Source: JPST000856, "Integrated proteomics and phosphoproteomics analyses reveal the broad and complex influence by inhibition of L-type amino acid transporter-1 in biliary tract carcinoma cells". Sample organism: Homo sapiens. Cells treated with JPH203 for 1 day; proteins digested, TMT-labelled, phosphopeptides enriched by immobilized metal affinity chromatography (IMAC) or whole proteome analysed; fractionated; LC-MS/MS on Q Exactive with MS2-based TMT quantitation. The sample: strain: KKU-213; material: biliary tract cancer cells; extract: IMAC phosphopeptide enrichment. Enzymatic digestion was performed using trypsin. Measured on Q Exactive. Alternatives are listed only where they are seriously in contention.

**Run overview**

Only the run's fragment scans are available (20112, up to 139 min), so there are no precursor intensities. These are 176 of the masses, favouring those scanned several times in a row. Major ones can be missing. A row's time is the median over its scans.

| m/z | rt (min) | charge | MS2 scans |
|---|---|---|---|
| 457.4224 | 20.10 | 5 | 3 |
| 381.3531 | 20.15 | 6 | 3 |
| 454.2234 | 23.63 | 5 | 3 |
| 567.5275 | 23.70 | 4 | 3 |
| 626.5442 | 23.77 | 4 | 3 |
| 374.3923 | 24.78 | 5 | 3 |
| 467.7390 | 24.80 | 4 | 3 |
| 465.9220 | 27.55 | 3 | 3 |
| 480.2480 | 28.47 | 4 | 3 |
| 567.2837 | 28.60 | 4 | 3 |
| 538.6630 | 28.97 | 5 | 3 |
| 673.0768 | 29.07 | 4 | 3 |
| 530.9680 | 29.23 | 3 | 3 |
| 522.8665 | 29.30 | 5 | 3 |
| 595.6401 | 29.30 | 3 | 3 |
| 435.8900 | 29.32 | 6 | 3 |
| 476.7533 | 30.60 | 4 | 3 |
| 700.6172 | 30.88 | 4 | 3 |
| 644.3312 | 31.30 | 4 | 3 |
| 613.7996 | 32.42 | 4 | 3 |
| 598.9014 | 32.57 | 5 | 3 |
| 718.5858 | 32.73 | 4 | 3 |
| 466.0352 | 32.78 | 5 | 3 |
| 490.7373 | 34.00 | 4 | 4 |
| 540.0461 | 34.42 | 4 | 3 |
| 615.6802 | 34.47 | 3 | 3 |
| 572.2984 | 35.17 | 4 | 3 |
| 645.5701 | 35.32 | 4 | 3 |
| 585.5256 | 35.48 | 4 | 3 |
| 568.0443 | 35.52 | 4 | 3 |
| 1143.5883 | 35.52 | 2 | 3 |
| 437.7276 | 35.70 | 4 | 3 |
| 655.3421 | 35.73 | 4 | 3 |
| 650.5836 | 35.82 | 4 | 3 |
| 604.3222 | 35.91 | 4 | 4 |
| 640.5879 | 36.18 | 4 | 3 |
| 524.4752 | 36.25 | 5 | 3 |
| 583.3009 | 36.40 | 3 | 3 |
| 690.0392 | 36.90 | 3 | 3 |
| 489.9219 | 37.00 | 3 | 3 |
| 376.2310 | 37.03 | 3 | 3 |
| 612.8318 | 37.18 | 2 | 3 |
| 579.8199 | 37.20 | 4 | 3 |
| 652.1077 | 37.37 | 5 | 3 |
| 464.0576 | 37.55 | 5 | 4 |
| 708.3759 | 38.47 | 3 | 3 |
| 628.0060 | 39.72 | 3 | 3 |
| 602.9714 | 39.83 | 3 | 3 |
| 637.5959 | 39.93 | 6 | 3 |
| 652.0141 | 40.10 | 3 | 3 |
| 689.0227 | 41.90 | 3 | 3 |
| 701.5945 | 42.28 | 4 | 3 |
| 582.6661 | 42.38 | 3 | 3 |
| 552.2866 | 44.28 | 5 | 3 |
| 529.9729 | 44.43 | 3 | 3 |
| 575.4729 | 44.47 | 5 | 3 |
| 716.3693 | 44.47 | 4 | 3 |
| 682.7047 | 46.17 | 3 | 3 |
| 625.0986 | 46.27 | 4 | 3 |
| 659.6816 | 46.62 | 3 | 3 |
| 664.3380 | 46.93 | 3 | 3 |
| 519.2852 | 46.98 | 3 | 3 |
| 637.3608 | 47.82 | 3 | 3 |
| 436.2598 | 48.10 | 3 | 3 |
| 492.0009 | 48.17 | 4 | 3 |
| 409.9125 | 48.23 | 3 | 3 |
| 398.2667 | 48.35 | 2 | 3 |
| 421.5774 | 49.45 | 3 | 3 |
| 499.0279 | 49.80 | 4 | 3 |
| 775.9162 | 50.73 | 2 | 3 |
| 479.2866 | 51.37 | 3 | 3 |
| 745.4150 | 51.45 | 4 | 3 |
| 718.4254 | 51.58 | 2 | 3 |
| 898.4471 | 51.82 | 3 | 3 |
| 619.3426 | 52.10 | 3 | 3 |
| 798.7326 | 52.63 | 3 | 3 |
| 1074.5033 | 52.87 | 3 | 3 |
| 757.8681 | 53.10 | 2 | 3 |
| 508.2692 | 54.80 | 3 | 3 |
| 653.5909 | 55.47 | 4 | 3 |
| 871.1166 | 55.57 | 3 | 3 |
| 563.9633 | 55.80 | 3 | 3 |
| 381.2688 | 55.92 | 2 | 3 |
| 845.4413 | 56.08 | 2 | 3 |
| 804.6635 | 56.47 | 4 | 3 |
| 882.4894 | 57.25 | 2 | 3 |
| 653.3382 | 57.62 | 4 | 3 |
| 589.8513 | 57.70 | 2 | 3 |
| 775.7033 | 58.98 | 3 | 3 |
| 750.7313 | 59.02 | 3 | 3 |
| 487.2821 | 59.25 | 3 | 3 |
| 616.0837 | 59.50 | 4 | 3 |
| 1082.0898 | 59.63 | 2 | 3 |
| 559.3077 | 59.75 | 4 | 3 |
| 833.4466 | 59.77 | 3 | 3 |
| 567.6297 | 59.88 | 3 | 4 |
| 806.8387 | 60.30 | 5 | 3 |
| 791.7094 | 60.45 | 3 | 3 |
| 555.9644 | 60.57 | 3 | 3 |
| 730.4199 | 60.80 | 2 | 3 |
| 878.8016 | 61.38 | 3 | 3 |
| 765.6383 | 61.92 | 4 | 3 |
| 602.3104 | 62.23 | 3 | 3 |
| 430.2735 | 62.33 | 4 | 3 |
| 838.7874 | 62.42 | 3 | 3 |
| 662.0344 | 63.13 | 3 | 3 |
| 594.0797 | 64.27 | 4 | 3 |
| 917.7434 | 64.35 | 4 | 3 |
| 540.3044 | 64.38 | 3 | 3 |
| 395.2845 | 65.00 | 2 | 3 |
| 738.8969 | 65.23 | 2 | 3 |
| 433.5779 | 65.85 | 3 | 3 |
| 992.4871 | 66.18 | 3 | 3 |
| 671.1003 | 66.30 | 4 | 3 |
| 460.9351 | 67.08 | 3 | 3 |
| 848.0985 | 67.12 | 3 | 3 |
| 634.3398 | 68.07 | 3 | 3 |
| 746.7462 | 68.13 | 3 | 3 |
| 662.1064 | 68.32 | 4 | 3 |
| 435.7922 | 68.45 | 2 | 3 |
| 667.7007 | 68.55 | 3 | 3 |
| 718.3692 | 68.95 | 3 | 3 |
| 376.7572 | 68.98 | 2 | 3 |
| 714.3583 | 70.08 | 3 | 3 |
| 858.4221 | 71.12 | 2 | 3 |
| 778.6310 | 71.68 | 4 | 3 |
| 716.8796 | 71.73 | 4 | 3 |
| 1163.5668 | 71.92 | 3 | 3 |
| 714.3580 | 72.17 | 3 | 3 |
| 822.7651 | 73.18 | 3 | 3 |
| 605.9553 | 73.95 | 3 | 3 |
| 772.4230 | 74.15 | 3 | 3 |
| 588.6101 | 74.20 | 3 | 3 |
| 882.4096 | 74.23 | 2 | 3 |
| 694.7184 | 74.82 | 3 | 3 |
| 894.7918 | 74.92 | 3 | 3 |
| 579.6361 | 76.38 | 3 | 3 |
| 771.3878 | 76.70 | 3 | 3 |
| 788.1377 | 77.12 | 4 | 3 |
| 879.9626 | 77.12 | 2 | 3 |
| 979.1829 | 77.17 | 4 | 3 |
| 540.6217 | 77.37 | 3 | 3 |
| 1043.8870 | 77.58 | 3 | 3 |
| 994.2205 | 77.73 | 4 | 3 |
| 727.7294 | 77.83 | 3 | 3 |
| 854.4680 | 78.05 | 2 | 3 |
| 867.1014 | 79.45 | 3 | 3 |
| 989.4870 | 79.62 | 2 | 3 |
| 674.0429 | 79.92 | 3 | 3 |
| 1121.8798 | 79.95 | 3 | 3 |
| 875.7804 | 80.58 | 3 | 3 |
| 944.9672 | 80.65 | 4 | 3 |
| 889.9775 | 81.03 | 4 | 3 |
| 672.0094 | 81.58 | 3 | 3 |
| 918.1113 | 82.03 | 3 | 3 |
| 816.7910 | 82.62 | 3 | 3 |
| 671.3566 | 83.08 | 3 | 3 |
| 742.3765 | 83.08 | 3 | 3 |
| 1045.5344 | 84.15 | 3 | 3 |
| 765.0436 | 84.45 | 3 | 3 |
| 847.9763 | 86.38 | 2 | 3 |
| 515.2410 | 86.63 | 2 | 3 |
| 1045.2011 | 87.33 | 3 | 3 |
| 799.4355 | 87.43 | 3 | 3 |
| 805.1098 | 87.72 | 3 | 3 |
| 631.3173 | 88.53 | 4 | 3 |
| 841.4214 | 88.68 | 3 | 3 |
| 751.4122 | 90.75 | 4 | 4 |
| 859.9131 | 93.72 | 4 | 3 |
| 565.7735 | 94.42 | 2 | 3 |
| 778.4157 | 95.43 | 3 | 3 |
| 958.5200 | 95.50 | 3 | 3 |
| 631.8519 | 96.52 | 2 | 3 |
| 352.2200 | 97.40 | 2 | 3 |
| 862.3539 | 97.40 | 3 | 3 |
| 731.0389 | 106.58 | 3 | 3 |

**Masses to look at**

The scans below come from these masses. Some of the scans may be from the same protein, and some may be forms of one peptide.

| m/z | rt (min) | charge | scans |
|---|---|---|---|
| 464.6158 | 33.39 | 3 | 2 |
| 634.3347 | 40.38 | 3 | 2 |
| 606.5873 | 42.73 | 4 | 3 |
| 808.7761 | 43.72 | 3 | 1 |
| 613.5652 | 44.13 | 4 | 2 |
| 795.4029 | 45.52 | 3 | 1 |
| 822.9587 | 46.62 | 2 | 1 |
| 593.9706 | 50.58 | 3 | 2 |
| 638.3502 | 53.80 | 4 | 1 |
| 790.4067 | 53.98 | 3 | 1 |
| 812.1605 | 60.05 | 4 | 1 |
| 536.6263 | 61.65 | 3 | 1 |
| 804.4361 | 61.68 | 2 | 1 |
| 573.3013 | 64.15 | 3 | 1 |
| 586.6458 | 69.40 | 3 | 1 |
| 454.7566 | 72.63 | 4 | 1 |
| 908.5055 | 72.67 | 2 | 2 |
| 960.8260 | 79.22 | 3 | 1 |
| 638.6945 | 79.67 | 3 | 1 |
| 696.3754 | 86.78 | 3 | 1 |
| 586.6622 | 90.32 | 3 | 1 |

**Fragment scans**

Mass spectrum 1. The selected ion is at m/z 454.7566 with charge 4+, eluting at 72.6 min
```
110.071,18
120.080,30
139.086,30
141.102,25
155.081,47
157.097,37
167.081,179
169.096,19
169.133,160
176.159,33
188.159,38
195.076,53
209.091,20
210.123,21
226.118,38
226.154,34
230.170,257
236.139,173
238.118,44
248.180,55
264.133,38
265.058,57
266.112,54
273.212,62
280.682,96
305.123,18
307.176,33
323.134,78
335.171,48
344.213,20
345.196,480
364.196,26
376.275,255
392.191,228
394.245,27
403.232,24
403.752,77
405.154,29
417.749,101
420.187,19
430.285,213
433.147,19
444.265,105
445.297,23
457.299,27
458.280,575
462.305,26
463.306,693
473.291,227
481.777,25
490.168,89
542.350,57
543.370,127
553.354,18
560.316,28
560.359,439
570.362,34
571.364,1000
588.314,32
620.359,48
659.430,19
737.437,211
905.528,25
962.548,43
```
Peaks accounted for:
141.102 int(PA-CO)
155.081 int(GP)
169.096 int(PA)
226.118 int(PAG)
230.170 whole tag
265.058 int(PS(ph))
280.682 y3++
345.196 b1
376.275 y1
430.285 a2
433.147 int(PS(ph)PA)
445.297 y2-H2O
458.280 b2
463.306 y2
490.168 int(PS(ph)PAG)
542.350 y3-H2O
543.370 a3
553.354 b3-H2O
560.359 y3
571.364 b3
659.430 y4
737.437 b5-H3PO4
905.528 b7-H3PO4
962.548 b8-H3PO4
Rank 1: (tmt)-DLLPS(ph)PAGPVPSK(tmt)
Est. probability: 99%

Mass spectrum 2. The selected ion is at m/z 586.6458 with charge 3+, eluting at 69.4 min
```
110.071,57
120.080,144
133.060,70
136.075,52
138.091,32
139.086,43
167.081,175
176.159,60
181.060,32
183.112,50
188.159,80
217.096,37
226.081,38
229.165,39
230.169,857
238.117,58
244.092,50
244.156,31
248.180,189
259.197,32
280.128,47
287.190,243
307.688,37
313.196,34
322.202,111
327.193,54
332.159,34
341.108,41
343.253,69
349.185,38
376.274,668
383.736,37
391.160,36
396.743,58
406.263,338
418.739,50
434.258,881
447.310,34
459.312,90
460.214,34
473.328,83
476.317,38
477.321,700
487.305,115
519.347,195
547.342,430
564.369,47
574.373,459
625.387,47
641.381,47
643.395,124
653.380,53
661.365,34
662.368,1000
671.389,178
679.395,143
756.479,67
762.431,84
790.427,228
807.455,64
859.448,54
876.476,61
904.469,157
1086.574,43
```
Peaks accounted for:
120.080 imm. F
230.169 whole tag
244.092 int(DQ)
259.197 a1
287.190 b1
322.202 y4-H3PO4++
376.274 y1
406.263 a2
434.258 b2
459.312 y2-H2O
477.321 y2
519.347 a3
547.342 b3
574.373 y3
643.395 y4-H3PO4
662.368 b4
756.479 y5-H3PO4
762.431 a5
790.427 b5
876.476 a6
904.469 b6
1086.574 b8-H3PO4
Rank 1: (tmt)-GFIDQNLS(ph)PTK(tmt)
Est. probability: 99%

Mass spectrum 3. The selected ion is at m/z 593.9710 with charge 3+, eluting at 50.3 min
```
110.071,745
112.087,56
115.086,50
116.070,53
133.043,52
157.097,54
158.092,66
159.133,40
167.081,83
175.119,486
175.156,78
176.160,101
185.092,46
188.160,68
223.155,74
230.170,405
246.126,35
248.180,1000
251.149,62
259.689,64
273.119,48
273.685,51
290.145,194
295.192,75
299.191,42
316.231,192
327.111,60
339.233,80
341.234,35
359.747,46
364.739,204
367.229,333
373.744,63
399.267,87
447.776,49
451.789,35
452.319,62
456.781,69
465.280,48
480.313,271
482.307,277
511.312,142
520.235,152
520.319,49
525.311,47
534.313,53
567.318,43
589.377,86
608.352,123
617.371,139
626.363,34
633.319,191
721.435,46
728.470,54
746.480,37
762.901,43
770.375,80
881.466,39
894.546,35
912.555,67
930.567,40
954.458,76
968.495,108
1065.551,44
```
Peaks accounted for:
110.071 imm. H
112.087 imm. R-NH3
133.043 imm. C(cam)
158.092 y1-NH3
175.119 y1
230.170 whole tag
339.233 a1
367.229 b1
452.319 a2
465.280 y4-NH3
480.313 b2
482.307 y4
589.377 a3
608.352 y6-H3PO4
617.371 b3
721.435 y7-H3PO4
881.466 y8-H3PO4
968.495 y9-H3PO4
1065.551 y10-H3PO4
Rank 1: (tmt)-HLHPSC(cam)LGS(ph)PPLR
Est. probability: 99%

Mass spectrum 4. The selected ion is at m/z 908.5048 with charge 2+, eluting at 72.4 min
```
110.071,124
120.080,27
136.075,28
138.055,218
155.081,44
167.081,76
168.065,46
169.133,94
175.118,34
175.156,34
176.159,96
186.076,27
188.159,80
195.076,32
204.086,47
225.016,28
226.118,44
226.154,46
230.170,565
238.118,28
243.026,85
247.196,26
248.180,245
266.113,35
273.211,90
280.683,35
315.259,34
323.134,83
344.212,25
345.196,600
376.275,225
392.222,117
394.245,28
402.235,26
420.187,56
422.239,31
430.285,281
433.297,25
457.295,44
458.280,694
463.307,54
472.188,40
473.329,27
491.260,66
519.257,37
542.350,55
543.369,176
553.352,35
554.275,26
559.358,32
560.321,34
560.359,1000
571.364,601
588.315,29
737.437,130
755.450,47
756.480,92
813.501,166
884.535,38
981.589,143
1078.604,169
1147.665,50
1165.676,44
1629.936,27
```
The same neutral mass as scan 1, at another charge and at about the same time. The peaks in common include scan 1's b1, b2, b3, y1, y2 and y3.
Peaks accounted for:
155.081 int(GP)
226.118 int(PAG)
230.170 whole tag
345.196 b1
376.275 y1
422.239 int(PAGPV)
430.285 a2
458.280 b2
463.307 y2
542.350 y3-H2O
543.369 a3
553.352 b3-H2O
560.359 y3
571.364 b3
737.437 b5-H3PO4
756.480 y5
813.501 y6
884.535 y7
981.589 y8
1147.665 y10-H3PO4
Rank 1: (tmt)-DLLPS(ph)PAGPVPSK(tmt)
Est. probability: 99%

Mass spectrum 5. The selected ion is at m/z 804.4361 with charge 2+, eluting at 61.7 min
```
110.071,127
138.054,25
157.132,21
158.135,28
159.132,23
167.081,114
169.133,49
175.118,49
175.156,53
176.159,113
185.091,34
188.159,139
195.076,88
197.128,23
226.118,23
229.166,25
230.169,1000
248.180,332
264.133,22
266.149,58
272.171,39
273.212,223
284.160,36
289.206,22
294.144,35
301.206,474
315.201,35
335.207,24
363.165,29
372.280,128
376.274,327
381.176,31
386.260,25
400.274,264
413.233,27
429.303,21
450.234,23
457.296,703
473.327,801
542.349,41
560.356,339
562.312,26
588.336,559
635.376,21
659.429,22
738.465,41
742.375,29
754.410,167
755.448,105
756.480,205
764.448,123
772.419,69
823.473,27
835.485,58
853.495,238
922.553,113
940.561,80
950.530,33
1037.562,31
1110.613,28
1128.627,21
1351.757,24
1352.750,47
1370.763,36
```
Peaks accounted for:
167.081 int(SP-H2O)
169.133 int(PV-CO)
185.091 int(SP)
197.128 int(PV)
230.169 whole tag
266.149 int(PVS-H2O)
273.212 a1
284.160 int(PVS)
301.206 b1
372.280 a2
376.274 y1
400.274 b2
429.303 a3
457.296 b3
473.327 y2
542.349 y3-H2O
560.356 y3
588.336 b4
659.429 y4
738.465 y5-H2O
754.410 b6-H3PO4
755.448 parent-H3PO4++
756.480 y5
922.553 y7-H3PO4
950.530 b8-H3PO4
1037.562 b9-H3PO4
1110.613 y9-H3PO4
Rank 1: (tmt)-AVGMPS(ph)PVSPK(tmt)
Est. probability: 99%

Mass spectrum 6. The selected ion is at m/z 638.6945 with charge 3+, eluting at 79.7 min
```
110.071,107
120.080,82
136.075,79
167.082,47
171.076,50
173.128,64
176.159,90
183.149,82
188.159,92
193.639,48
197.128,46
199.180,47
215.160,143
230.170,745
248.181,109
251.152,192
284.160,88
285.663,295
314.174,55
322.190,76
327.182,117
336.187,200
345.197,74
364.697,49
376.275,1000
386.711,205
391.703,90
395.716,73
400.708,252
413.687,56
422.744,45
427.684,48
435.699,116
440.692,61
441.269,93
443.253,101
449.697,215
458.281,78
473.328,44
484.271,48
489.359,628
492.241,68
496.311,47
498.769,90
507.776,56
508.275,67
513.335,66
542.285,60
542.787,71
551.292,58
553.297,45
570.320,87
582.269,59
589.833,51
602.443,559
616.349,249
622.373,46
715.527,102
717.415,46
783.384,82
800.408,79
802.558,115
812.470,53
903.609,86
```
Peaks accounted for:
193.639 b1++
230.170 whole tag
251.152 b2++
285.663 b3-H3PO4++
336.187 b4-H3PO4++
376.275 y1
400.708 b5-H3PO4++
440.692 b5-H2O++
449.697 b5++
484.271 b2-NH3
489.359 y2
507.776 b7-H3PO4++
508.275 b7-H3PO4++ 13C
551.292 b8-H3PO4++
570.320 b3-H3PO4
602.443 y3
715.527 y4
800.408 b5-H3PO4
802.558 y5
903.609 y6
Rank 1: (tmt)-RDS(ph)TEITSILLK(tmt)
Est. probability: 95%

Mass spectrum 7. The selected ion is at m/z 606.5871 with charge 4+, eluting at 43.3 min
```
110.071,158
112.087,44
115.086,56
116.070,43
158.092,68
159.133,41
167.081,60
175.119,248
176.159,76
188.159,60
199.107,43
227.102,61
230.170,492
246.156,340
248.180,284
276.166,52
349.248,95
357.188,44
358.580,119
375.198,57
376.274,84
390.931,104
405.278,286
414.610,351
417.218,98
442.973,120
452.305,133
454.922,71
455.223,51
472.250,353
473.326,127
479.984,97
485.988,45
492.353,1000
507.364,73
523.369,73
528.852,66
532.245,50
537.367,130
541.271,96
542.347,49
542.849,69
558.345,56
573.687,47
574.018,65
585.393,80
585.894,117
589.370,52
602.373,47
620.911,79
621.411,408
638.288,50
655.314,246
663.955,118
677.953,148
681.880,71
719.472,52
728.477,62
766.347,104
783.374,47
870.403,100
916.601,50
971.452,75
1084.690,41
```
Peaks accounted for:
112.087 imm. R-NH3
158.092 y1-NH3
175.119 y1
199.107 int(EP-CO)
227.102 int(EP)
230.170 whole tag
246.156 y2
357.188 y3-H2O
358.580 b3+++
375.198 y3
390.931 b4+++
414.610 b5+++
452.305 b6+++
455.223 y4-NH3
472.250 y4
485.988 b7+++
528.852 b3-NH3++
537.367 b3++
541.271 y5-H3PO4
585.894 b4++
621.411 b5++
655.314 y6-H3PO4
677.953 b6++
719.472 b7-H2O++
728.477 b7++
783.374 y7-H3PO4
870.403 y8-H3PO4
971.452 y9-H3PO4
Rank 1: (tmt)-K(tmt)K(tmt)EPAITSQNS(ph)PEAR
Est. probability: 99%

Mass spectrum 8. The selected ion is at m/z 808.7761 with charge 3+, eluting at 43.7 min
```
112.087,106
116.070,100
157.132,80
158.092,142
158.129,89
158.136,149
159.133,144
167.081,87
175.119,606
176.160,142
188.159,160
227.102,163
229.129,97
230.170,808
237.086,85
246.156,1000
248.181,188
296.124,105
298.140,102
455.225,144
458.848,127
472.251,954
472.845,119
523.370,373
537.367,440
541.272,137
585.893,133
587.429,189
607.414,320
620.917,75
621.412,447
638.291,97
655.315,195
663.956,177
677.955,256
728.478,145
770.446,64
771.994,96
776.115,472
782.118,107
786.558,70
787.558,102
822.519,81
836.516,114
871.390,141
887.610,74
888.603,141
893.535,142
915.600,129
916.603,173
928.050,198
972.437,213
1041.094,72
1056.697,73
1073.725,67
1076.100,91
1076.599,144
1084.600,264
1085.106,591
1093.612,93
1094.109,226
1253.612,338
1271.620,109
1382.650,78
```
Peaks accounted for:
112.087 imm. R-NH3
158.092 y1-NH3
175.119 y1
227.102 int(EP)
229.129 y2-NH3
230.170 whole tag
246.156 y2
298.140 int(EPA)
455.225 y4-NH3
472.251 y4
472.845 b2++
537.367 b3++
541.272 y5-H2O
585.893 b4++
587.429 b1
621.412 b5++
655.315 y6-H2O
677.955 b6++
728.478 b7++
776.115 parent-H3PO4+++
871.390 y8-H3PO4
928.050 b11-H3PO4++
972.437 y9-H3PO4
1041.094 b13-H3PO4++
1056.697 b3-NH3
1073.725 b3
1253.612 y12-H3PO4
1382.650 y13-H3PO4
Rank 1: (tmt)-K(tmt)K(tmt)EPAITS(ph)Q(deam)NSPEAR
Est. probability: 45%
Other candidates: (tmt)-K(tmt)K(tmt)EPAITS(ph)QN(deam)SPEAR (40%)

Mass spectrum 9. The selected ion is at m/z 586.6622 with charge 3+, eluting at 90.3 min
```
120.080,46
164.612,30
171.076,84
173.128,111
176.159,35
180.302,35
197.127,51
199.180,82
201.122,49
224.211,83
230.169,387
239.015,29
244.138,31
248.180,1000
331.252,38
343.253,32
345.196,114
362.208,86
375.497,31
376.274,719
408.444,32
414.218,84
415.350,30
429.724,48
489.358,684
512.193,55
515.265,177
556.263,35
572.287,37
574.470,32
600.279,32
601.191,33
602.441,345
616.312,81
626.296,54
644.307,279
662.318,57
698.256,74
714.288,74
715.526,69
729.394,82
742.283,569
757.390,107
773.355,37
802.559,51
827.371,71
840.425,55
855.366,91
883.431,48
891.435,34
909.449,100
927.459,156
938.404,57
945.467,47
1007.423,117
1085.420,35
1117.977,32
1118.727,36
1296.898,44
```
Compared with scan 6, this peptide measures about 156.10 Da lighter. Shared peaks include scan 6's y1, y2, y3, y4 and y5.
Peaks accounted for:
173.128 int(SI-CO)
201.122 int(SI)
230.169 whole tag
345.196 b1
376.274 y1
414.218 b2-H3PO4
489.358 y2
512.193 b2
515.265 b3-H3PO4
602.441 y3
644.307 b4-H3PO4
714.288 a4
715.526 y4
742.283 b4
757.390 b5-H3PO4
802.559 y5
827.371 a5
855.366 b5
938.404 b6-H2O
945.467 b7-H3PO4
Rank 1: (tmt)-DS(ph)TEITSILLK(tmt)
Est. probability: 95%

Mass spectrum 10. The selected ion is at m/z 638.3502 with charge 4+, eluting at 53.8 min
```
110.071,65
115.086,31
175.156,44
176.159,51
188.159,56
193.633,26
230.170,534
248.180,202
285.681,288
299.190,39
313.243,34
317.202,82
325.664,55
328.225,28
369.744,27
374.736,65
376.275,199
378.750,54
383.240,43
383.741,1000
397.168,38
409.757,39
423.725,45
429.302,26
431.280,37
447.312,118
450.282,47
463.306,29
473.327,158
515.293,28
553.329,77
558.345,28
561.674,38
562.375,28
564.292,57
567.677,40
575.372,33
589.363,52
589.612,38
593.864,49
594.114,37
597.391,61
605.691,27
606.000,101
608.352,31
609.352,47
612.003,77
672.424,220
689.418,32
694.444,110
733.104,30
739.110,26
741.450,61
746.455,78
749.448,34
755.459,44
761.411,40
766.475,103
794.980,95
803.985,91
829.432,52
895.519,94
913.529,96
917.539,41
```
Peaks accounted for:
230.170 whole tag
285.681 b3++
317.202 b1
376.275 y1
383.741 b5-H3PO4++
423.725 b5-H2O++
429.302 y2-H2O
447.312 y2
553.329 b3-NH3
558.345 y3-NH3
575.372 y3
597.391 int(PAAK(tmt))
672.424 y4
694.444 int(PPAAK(tmt))
741.450 y5-H3PO4
746.455 y11-H3PO4++
766.475 b5-H3PO4
794.980 y12-H3PO4++
895.519 y7-H3PO4
Rank 1: (tmt)-SPRIT(ph)PPAAK(tmt)PGS(ph)PQAK(tmt)
Est. probability: 95%

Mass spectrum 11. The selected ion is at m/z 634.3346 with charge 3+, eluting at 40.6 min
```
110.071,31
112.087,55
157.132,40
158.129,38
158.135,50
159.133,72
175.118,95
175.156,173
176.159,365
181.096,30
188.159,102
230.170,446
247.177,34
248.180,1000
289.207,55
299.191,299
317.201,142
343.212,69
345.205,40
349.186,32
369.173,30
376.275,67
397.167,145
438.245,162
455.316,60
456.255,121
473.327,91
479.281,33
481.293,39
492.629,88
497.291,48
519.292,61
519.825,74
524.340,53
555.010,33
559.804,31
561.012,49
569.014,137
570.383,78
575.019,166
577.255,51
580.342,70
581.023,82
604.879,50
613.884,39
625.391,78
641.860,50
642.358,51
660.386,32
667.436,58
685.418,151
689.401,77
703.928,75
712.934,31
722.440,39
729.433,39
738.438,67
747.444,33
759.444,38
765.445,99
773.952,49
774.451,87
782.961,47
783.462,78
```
Peaks accounted for: none
Rank 1: not identified

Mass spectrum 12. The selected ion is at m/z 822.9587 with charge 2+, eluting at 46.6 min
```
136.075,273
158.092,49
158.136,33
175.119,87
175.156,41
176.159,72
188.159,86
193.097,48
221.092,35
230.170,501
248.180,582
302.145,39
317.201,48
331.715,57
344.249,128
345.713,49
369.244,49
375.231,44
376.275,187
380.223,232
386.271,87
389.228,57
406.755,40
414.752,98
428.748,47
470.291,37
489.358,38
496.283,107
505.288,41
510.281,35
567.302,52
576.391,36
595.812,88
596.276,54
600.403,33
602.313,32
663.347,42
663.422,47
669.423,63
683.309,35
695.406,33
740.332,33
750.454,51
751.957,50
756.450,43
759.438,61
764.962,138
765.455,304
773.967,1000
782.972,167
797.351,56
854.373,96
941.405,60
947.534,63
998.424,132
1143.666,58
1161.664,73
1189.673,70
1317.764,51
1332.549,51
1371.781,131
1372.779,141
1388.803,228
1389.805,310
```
Peaks accounted for:
230.170 whole tag
376.275 y1
386.271 b1
470.291 b2-NH3
489.358 y2
576.391 y3
600.403 b3
663.422 y4
669.423 b4-H3PO4
750.454 y5
773.967 parent-H3PO4++
947.534 y7-H3PO4
1161.664 y9-H3PO4
Rank 1: (tmt)-RTIS(ph)QSSSLK(tmt)
Est. probability: 95%

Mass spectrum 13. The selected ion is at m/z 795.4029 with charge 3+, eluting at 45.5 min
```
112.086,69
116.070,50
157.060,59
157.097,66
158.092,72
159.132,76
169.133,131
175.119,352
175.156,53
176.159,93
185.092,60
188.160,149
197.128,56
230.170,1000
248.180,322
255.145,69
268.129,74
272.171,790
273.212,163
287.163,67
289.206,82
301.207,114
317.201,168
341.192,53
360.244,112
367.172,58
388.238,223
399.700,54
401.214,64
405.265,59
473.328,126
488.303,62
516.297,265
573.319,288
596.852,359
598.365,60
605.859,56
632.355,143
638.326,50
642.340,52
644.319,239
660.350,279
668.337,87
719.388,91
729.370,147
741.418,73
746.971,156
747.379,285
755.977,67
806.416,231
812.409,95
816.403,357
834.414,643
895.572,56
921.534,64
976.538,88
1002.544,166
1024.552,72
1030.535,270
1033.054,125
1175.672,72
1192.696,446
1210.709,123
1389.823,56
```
Peaks accounted for:
112.086 imm. R-NH3
157.097 int(SP-CO)
158.092 y1-NH3
169.133 int(PV-CO)
175.119 y1
185.092 int(SP)
197.128 int(PV)
230.170 whole tag
255.145 y2-NH3
272.171 y2
289.206 a1
317.201 b1
341.192 y3-H3PO4
360.244 a2
388.238 b2
488.303 a3
516.297 b3
573.319 b4
632.355 a5
642.340 b5-H2O
660.350 b5
719.388 a6
729.370 b6-H2O
747.379 b6
806.416 a7
816.403 b7-H2O
834.414 b7
1002.544 a9
1030.535 b9
Rank 1: (tmt)-SAQGSSSPVPSM(ox)VQK(tmt)S(ph)PR
Est. probability: 98%

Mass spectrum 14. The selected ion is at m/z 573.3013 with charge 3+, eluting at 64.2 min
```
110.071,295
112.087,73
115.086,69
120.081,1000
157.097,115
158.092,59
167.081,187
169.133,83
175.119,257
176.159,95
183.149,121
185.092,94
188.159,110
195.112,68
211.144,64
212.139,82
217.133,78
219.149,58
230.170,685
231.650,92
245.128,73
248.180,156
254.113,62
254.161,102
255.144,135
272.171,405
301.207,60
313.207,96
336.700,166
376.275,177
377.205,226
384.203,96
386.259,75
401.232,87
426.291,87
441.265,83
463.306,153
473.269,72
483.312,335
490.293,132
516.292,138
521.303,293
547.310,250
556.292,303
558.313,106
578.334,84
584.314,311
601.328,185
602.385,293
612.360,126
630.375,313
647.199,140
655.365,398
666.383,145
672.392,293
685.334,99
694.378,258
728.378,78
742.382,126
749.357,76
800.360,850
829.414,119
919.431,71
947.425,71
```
Peaks accounted for:
112.087 imm. R-NH3
120.081 imm. F
158.092 y1-NH3
175.119 y1
230.170 whole tag
254.161 y2-H2O
255.144 y2-NH3
272.171 y2
336.700 y5++
441.265 b2
556.292 b3
558.313 y4-NH3
655.365 y5-NH3
672.392 y5
685.334 b4
800.360 b5
919.431 a6
947.425 b6
Rank 1: (tmt)-PNDEDFVPFRPR
Est. probability: 99%

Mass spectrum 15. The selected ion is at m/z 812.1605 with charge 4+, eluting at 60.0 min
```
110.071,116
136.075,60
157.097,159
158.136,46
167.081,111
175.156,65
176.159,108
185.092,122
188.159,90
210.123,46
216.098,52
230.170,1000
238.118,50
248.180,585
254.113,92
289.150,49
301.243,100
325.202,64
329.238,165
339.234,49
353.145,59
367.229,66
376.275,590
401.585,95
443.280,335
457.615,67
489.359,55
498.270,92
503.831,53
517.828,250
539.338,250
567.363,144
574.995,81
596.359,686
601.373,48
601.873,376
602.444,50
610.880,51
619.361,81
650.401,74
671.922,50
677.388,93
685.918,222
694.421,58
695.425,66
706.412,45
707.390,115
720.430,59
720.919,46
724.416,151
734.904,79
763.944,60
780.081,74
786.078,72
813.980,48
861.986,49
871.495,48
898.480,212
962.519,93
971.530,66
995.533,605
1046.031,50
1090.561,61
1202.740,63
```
Peaks accounted for:
110.071 imm. H
136.075 imm. Y
157.097 int(PS-CO)
167.081 int(PS-H2O)
185.092 int(PS)
216.098 int(SQ)
230.170 whole tag
301.243 a1
329.238 b1
376.275 y1
443.280 b2
498.270 y7++
517.828 b5++
539.338 y2
567.363 b6++
596.359 y3
601.873 b7-H3PO4++
650.401 b8-H3PO4++
677.388 b4
685.918 b9-H3PO4++
707.390 y4-NH3
724.416 y4
734.904 b9++
898.480 y6
995.533 y7
1202.740 b7-H3PO4
Rank 1: (tmt)-VNPHK(tmt)VS(ph)PASS(ph)VDSNIPSSQGYK(tmt)
Est. probability: 40%
Other candidates: (tmt)-VNPHK(tmt)VS(ph)PAS(ph)SVDSNIPSSQGYK(tmt) (30%); (tmt)-VNPHK(tmt)VS(ph)PASSVDS(ph)NIPSSQGYK(tmt) (25%)
These differ only in where the modification sits.

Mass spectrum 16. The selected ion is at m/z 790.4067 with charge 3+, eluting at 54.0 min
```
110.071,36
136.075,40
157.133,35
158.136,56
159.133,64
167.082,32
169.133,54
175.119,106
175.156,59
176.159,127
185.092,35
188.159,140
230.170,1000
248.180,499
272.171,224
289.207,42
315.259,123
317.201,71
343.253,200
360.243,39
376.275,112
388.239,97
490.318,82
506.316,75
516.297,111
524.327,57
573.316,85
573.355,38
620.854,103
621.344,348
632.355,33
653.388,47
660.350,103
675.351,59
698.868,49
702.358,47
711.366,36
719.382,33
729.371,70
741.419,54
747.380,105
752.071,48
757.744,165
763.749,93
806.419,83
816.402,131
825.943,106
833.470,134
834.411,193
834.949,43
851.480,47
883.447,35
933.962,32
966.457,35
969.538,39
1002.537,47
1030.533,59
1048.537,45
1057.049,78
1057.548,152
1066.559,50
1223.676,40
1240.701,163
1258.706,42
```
Peaks accounted for:
175.119 y1
230.170 whole tag
272.171 y2
289.207 a1
317.201 b1
360.243 a2
388.239 b2
516.297 b3
573.316 b4
620.854 y9-H3PO4++
632.355 a5
660.350 b5
719.382 y10++
729.371 b6-H2O
747.380 b6
806.419 a7
816.402 b7-H2O
834.411 b7
1002.537 a9
1030.533 b9
1240.701 y9-H3PO4
Rank 1: (tmt)-SAQGSSSPVPSMVQK(tmt)S(ph)PR picked at isotope +1
Est. probability: 90%
Other candidates: (tmt)-SAQGSSSPVPS(ph)MVQK(tmt)SPR picked at isotope +1 (10%)
These differ only in where the modification sits.

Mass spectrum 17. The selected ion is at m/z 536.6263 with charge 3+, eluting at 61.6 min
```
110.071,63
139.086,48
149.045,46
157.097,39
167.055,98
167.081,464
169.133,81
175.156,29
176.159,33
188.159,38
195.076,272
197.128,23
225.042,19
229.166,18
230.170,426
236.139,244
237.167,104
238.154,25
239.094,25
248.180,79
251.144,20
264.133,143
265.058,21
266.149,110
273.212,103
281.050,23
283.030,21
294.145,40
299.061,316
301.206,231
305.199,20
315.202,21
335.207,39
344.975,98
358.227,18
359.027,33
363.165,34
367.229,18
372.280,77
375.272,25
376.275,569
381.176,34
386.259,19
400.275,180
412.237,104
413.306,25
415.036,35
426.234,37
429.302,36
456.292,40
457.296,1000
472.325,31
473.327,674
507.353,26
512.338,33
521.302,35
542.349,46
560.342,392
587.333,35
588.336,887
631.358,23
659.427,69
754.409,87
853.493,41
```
Same neutral mass as scan 5, in a different charge state and at about the same time. Recurring here: that scan's b1, b2, b3, b4, y1, y2 and y4.
Peaks accounted for:
157.097 int(VG)
169.133 int(PV-CO)
197.128 int(PV)
230.170 whole tag
237.167 y2++
265.058 int(PS(ph))
273.212 a1
301.206 b1
372.280 a2
376.275 y1
400.275 b2
429.302 a3
457.296 b3
473.327 y2
542.349 y3-H2O
560.342 a4
588.336 b4
659.427 y4
754.409 b6-H3PO4
Rank 1: (tmt)-AVGMPS(ph)PVSPK(tmt)
Est. probability: 98%

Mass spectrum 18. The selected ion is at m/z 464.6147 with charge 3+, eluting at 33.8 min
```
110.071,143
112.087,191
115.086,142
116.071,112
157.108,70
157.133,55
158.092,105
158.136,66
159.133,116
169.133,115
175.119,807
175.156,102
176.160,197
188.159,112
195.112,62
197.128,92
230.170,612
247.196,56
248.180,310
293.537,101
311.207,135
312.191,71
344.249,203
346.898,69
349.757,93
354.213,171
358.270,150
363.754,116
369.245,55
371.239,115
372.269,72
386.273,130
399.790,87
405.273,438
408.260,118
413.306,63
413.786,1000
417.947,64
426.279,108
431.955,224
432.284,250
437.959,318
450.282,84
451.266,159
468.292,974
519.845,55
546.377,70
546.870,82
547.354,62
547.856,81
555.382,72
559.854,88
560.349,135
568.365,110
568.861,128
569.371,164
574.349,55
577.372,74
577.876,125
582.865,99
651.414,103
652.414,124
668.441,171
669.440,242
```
Peaks accounted for:
112.087 imm. R-NH3
157.108 y1-H2O
158.092 y1-NH3
175.119 y1
230.170 whole tag
354.213 y3-NH3
363.754 b2-NH3++
371.239 y3
372.269 b2++
386.273 b1
413.786 b3-H3PO4++
431.955 parent-H3PO4+++
450.282 y4-H2O
451.266 y4-NH3
468.292 y4
Rank 1: (tmt)-RK(tmt)T(ph)PPVR
Est. probability: 99%

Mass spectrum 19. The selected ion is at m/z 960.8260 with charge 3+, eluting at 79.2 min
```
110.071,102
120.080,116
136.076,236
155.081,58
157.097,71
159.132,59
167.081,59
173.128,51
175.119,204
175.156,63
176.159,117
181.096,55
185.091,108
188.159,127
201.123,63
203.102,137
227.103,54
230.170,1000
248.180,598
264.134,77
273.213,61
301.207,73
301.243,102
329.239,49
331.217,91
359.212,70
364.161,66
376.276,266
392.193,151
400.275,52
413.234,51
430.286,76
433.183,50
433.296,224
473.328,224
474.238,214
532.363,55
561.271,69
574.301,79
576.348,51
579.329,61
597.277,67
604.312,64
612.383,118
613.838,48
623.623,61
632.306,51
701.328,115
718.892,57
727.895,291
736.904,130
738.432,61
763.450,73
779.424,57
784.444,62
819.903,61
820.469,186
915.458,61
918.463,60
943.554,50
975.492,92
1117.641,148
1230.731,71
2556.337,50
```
Peaks accounted for:
230.170 whole tag
331.217 a1
359.212 b1
376.276 y1
433.296 y2
474.238 b2
532.363 y3
561.271 b3
579.329 b7-H3PO4++
604.312 a4
632.306 b4
701.328 b5-H3PO4
763.450 y6
820.469 y7
1117.641 y10
1230.731 y11
Rank 1: (tmt)-EDSAS(ph)VK(tmt)S(ph)LDLPSIGGSSVGK(tmt)
Est. probability: 75%
Other candidates: (tmt)-EDSAS(ph)VK(tmt)SLDLPS(ph)IGGSSVGK(tmt) (25%)
These differ only in where the modification sits.

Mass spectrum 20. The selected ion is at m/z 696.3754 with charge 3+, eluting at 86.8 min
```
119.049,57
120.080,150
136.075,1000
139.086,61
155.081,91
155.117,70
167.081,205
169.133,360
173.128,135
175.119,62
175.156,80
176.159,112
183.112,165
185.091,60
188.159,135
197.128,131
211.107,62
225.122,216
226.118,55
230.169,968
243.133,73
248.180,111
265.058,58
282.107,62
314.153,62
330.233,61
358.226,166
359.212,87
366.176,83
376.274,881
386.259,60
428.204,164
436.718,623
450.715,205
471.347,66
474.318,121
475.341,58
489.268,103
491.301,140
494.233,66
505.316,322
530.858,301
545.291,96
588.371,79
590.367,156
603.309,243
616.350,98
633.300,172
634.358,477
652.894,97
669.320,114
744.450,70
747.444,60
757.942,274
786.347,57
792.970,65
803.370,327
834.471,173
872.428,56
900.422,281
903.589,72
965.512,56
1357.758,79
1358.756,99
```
Peaks accounted for:
136.075 imm. Y
225.122 b2-H2O
230.169 whole tag
243.133 b2
376.274 y1
474.318 y4++
491.301 y2
530.858 y5++
588.371 y6++
590.367 y3
652.894 y7++
Rank 1: (ac)-SLYPS(ph)LEDLK(tmt)VDK(tmt)
Est. probability: 70%
Other candidates: (ac)-SLY(ph)PSLEDLK(tmt)VDK(tmt) (25%)
These differ only in where the modification sits.

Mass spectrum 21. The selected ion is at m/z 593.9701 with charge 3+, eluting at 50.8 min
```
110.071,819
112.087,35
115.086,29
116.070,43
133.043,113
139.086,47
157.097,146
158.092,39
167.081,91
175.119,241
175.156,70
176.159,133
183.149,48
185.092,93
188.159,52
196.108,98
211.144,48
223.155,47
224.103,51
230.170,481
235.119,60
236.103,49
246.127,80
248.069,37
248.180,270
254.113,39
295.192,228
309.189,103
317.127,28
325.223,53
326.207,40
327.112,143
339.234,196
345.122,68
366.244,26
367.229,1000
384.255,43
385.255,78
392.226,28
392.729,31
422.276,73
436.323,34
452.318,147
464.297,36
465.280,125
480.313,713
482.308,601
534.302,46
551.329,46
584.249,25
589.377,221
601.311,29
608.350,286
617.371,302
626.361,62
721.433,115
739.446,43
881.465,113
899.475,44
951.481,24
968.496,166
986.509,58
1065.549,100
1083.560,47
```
The same precursor as scan 3. A modification may sit on another residue here, which would move the fragments between the two sites. Shared peaks include scan 3's b1, b2, b3, y1 and y4.
Peaks accounted for:
110.071 imm. H
112.087 imm. R-NH3
133.043 imm. C(cam)
157.097 int(SP-CO)
158.092 y1-NH3
167.081 int(SP-H2O)
175.119 y1
183.149 int(PL-CO)
185.092 int(SP)
211.144 int(PL)
230.170 whole tag
235.119 int(HP)
309.189 b3++
339.234 a1
367.229 b1
385.255 y3
392.226 b5-H3PO4++
452.318 a2
464.297 y4-H2O
465.280 y4-NH3
480.313 b2
482.308 y4
551.329 y5-H2O
589.377 a3
608.350 y6-H2O
617.371 b3
626.361 y6
721.433 y7-H2O
739.446 y7
881.465 y8-H2O
899.475 y8
968.496 y9-H3PO4
1065.549 y10-H3PO4
Rank 1: (tmt)-HLHPS(ph)C(cam)LGSPPLR
Est. probability: 75%
Other candidates: (tmt)-HLHPSC(cam)LGS(ph)PPLR (25%)
These differ only in where the modification sits.

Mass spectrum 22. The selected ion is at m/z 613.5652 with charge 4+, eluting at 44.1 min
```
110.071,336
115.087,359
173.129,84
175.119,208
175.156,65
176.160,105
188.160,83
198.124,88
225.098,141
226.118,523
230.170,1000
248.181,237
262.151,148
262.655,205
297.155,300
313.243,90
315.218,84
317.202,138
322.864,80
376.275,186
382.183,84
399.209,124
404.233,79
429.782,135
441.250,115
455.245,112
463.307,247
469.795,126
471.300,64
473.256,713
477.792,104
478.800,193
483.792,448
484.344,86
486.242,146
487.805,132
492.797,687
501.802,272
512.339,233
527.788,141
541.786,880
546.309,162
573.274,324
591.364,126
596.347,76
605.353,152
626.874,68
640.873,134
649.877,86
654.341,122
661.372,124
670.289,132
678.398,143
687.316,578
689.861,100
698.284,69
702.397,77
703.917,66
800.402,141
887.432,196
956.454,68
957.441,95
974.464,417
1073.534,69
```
Peaks accounted for:
110.071 imm. H
175.119 y1
198.124 int(PQ-CO)
225.098 int(SH)
226.118 int(PQ)
230.170 whole tag
262.151 y2
297.155 int(PQA)
317.202 b1
382.183 y3-NH3
399.209 y3
404.233 b2
473.256 b3-H3PO4
486.242 y4
492.797 b6-H3PO4++
512.339 int(PGK(tmt))
541.786 b6++
573.274 y5
605.353 b8-H3PO4++
640.873 b9-H3PO4++
654.341 b8++
670.289 y6-NH3
687.316 y6
689.861 b9++
800.402 y7
887.432 y8
956.454 y9-H2O
957.441 y9-NH3
974.464 y9
1073.534 y10
Rank 1: (tmt)-SSS(ph)PGK(tmt)PQAVSSLNSSHSR
Est. probability: 98%

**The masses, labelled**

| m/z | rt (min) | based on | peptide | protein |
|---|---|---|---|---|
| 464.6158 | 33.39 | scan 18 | (tmt)-RK(tmt)T(ph)PPVR | NUP214 |
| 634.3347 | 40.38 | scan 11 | unknown | - |
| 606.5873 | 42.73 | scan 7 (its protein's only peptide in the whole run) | (tmt)-K(tmt)K(tmt)EPAITSQNS(ph)PEAR | TCEA1 (rests on one peptide) |
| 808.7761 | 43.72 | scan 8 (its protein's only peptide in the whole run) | (tmt)-K(tmt)K(tmt)EPAITS(ph)Q(deam)NSPEAR (uncertain) | TCEA1 (rests on one peptide) |
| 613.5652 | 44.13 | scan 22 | (tmt)-SSS(ph)PGK(tmt)PQAVSSLNSSHSR | AFF4 |
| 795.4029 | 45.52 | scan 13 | (tmt)-SAQGSSSPVPSM(ox)VQK(tmt)S(ph)PR | NUP214 |
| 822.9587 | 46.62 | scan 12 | (tmt)-RTIS(ph)QSSSLK(tmt) | AFF4 |
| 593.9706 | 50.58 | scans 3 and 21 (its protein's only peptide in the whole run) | (tmt)-HLHPSC(cam)LGS(ph)PPLR | GRB7 (rests on one peptide) |
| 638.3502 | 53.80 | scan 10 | (tmt)-SPRIT(ph)PPAAK(tmt)PGS(ph)PQAK(tmt) | NUP214 |
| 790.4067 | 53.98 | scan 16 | (tmt)-SAQGSSSPVPSMVQK(tmt)S(ph)PR picked at isotope +1 (site uncertain) | NUP214 |
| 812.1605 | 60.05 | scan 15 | (tmt)-VNPHK(tmt)VS(ph)PASS(ph)VDSNIPSSQGYK(tmt) (site uncertain) | AFF4 |
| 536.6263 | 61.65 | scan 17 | (tmt)-AVGMPS(ph)PVSPK(tmt) | AFF4 |
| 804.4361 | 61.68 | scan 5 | (tmt)-AVGMPS(ph)PVSPK(tmt) | AFF4 |
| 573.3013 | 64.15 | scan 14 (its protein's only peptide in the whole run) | (tmt)-PNDEDFVPFRPR | ZMYM3 (rests on one peptide) |
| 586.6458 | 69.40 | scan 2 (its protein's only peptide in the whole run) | (tmt)-GFIDQNLS(ph)PTK(tmt) | TFDP2 (rests on one peptide) |
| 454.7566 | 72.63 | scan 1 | (tmt)-DLLPS(ph)PAGPVPSK(tmt) | AFF4 |
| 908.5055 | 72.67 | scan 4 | (tmt)-DLLPS(ph)PAGPVPSK(tmt) | AFF4 |
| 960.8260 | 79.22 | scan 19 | (tmt)-EDSAS(ph)VK(tmt)S(ph)LDLPSIGGSSVGK(tmt) (site uncertain) | SYNRG |
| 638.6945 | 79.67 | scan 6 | (tmt)-RDS(ph)TEITSILLK(tmt) | HACE1 |
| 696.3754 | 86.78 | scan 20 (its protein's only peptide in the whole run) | (ac)-SLYPS(ph)LEDLK(tmt)VDK(tmt) (site uncertain) | SDCBP (rests on one peptide) |
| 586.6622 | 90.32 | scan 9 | (tmt)-DS(ph)TEITSILLK(tmt) | HACE1 |

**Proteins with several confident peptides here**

- Scans 1, 4, 5, 12, 15, 17 and 22: 5 peptides of AF4/FMR2 family member 4 (AFF4, Q9UHB7). These scans cover residues 178-196, 481-503, 810-822, 833-842 and 1050-1060 of its 1163 residues.
- Scans 6 and 9: 2 peptides of E3 ubiquitin-protein ligase HACE1 (HACE1, Q8IYU2). These scans cover residues 383-394 of its 909 residues.
- Scans 10, 13, 16 and 18: 3 peptides of Nuclear pore complex protein Nup214 (NUP214, P35658). These scans cover residues 651-682 and 954-960 of its 2090 residues.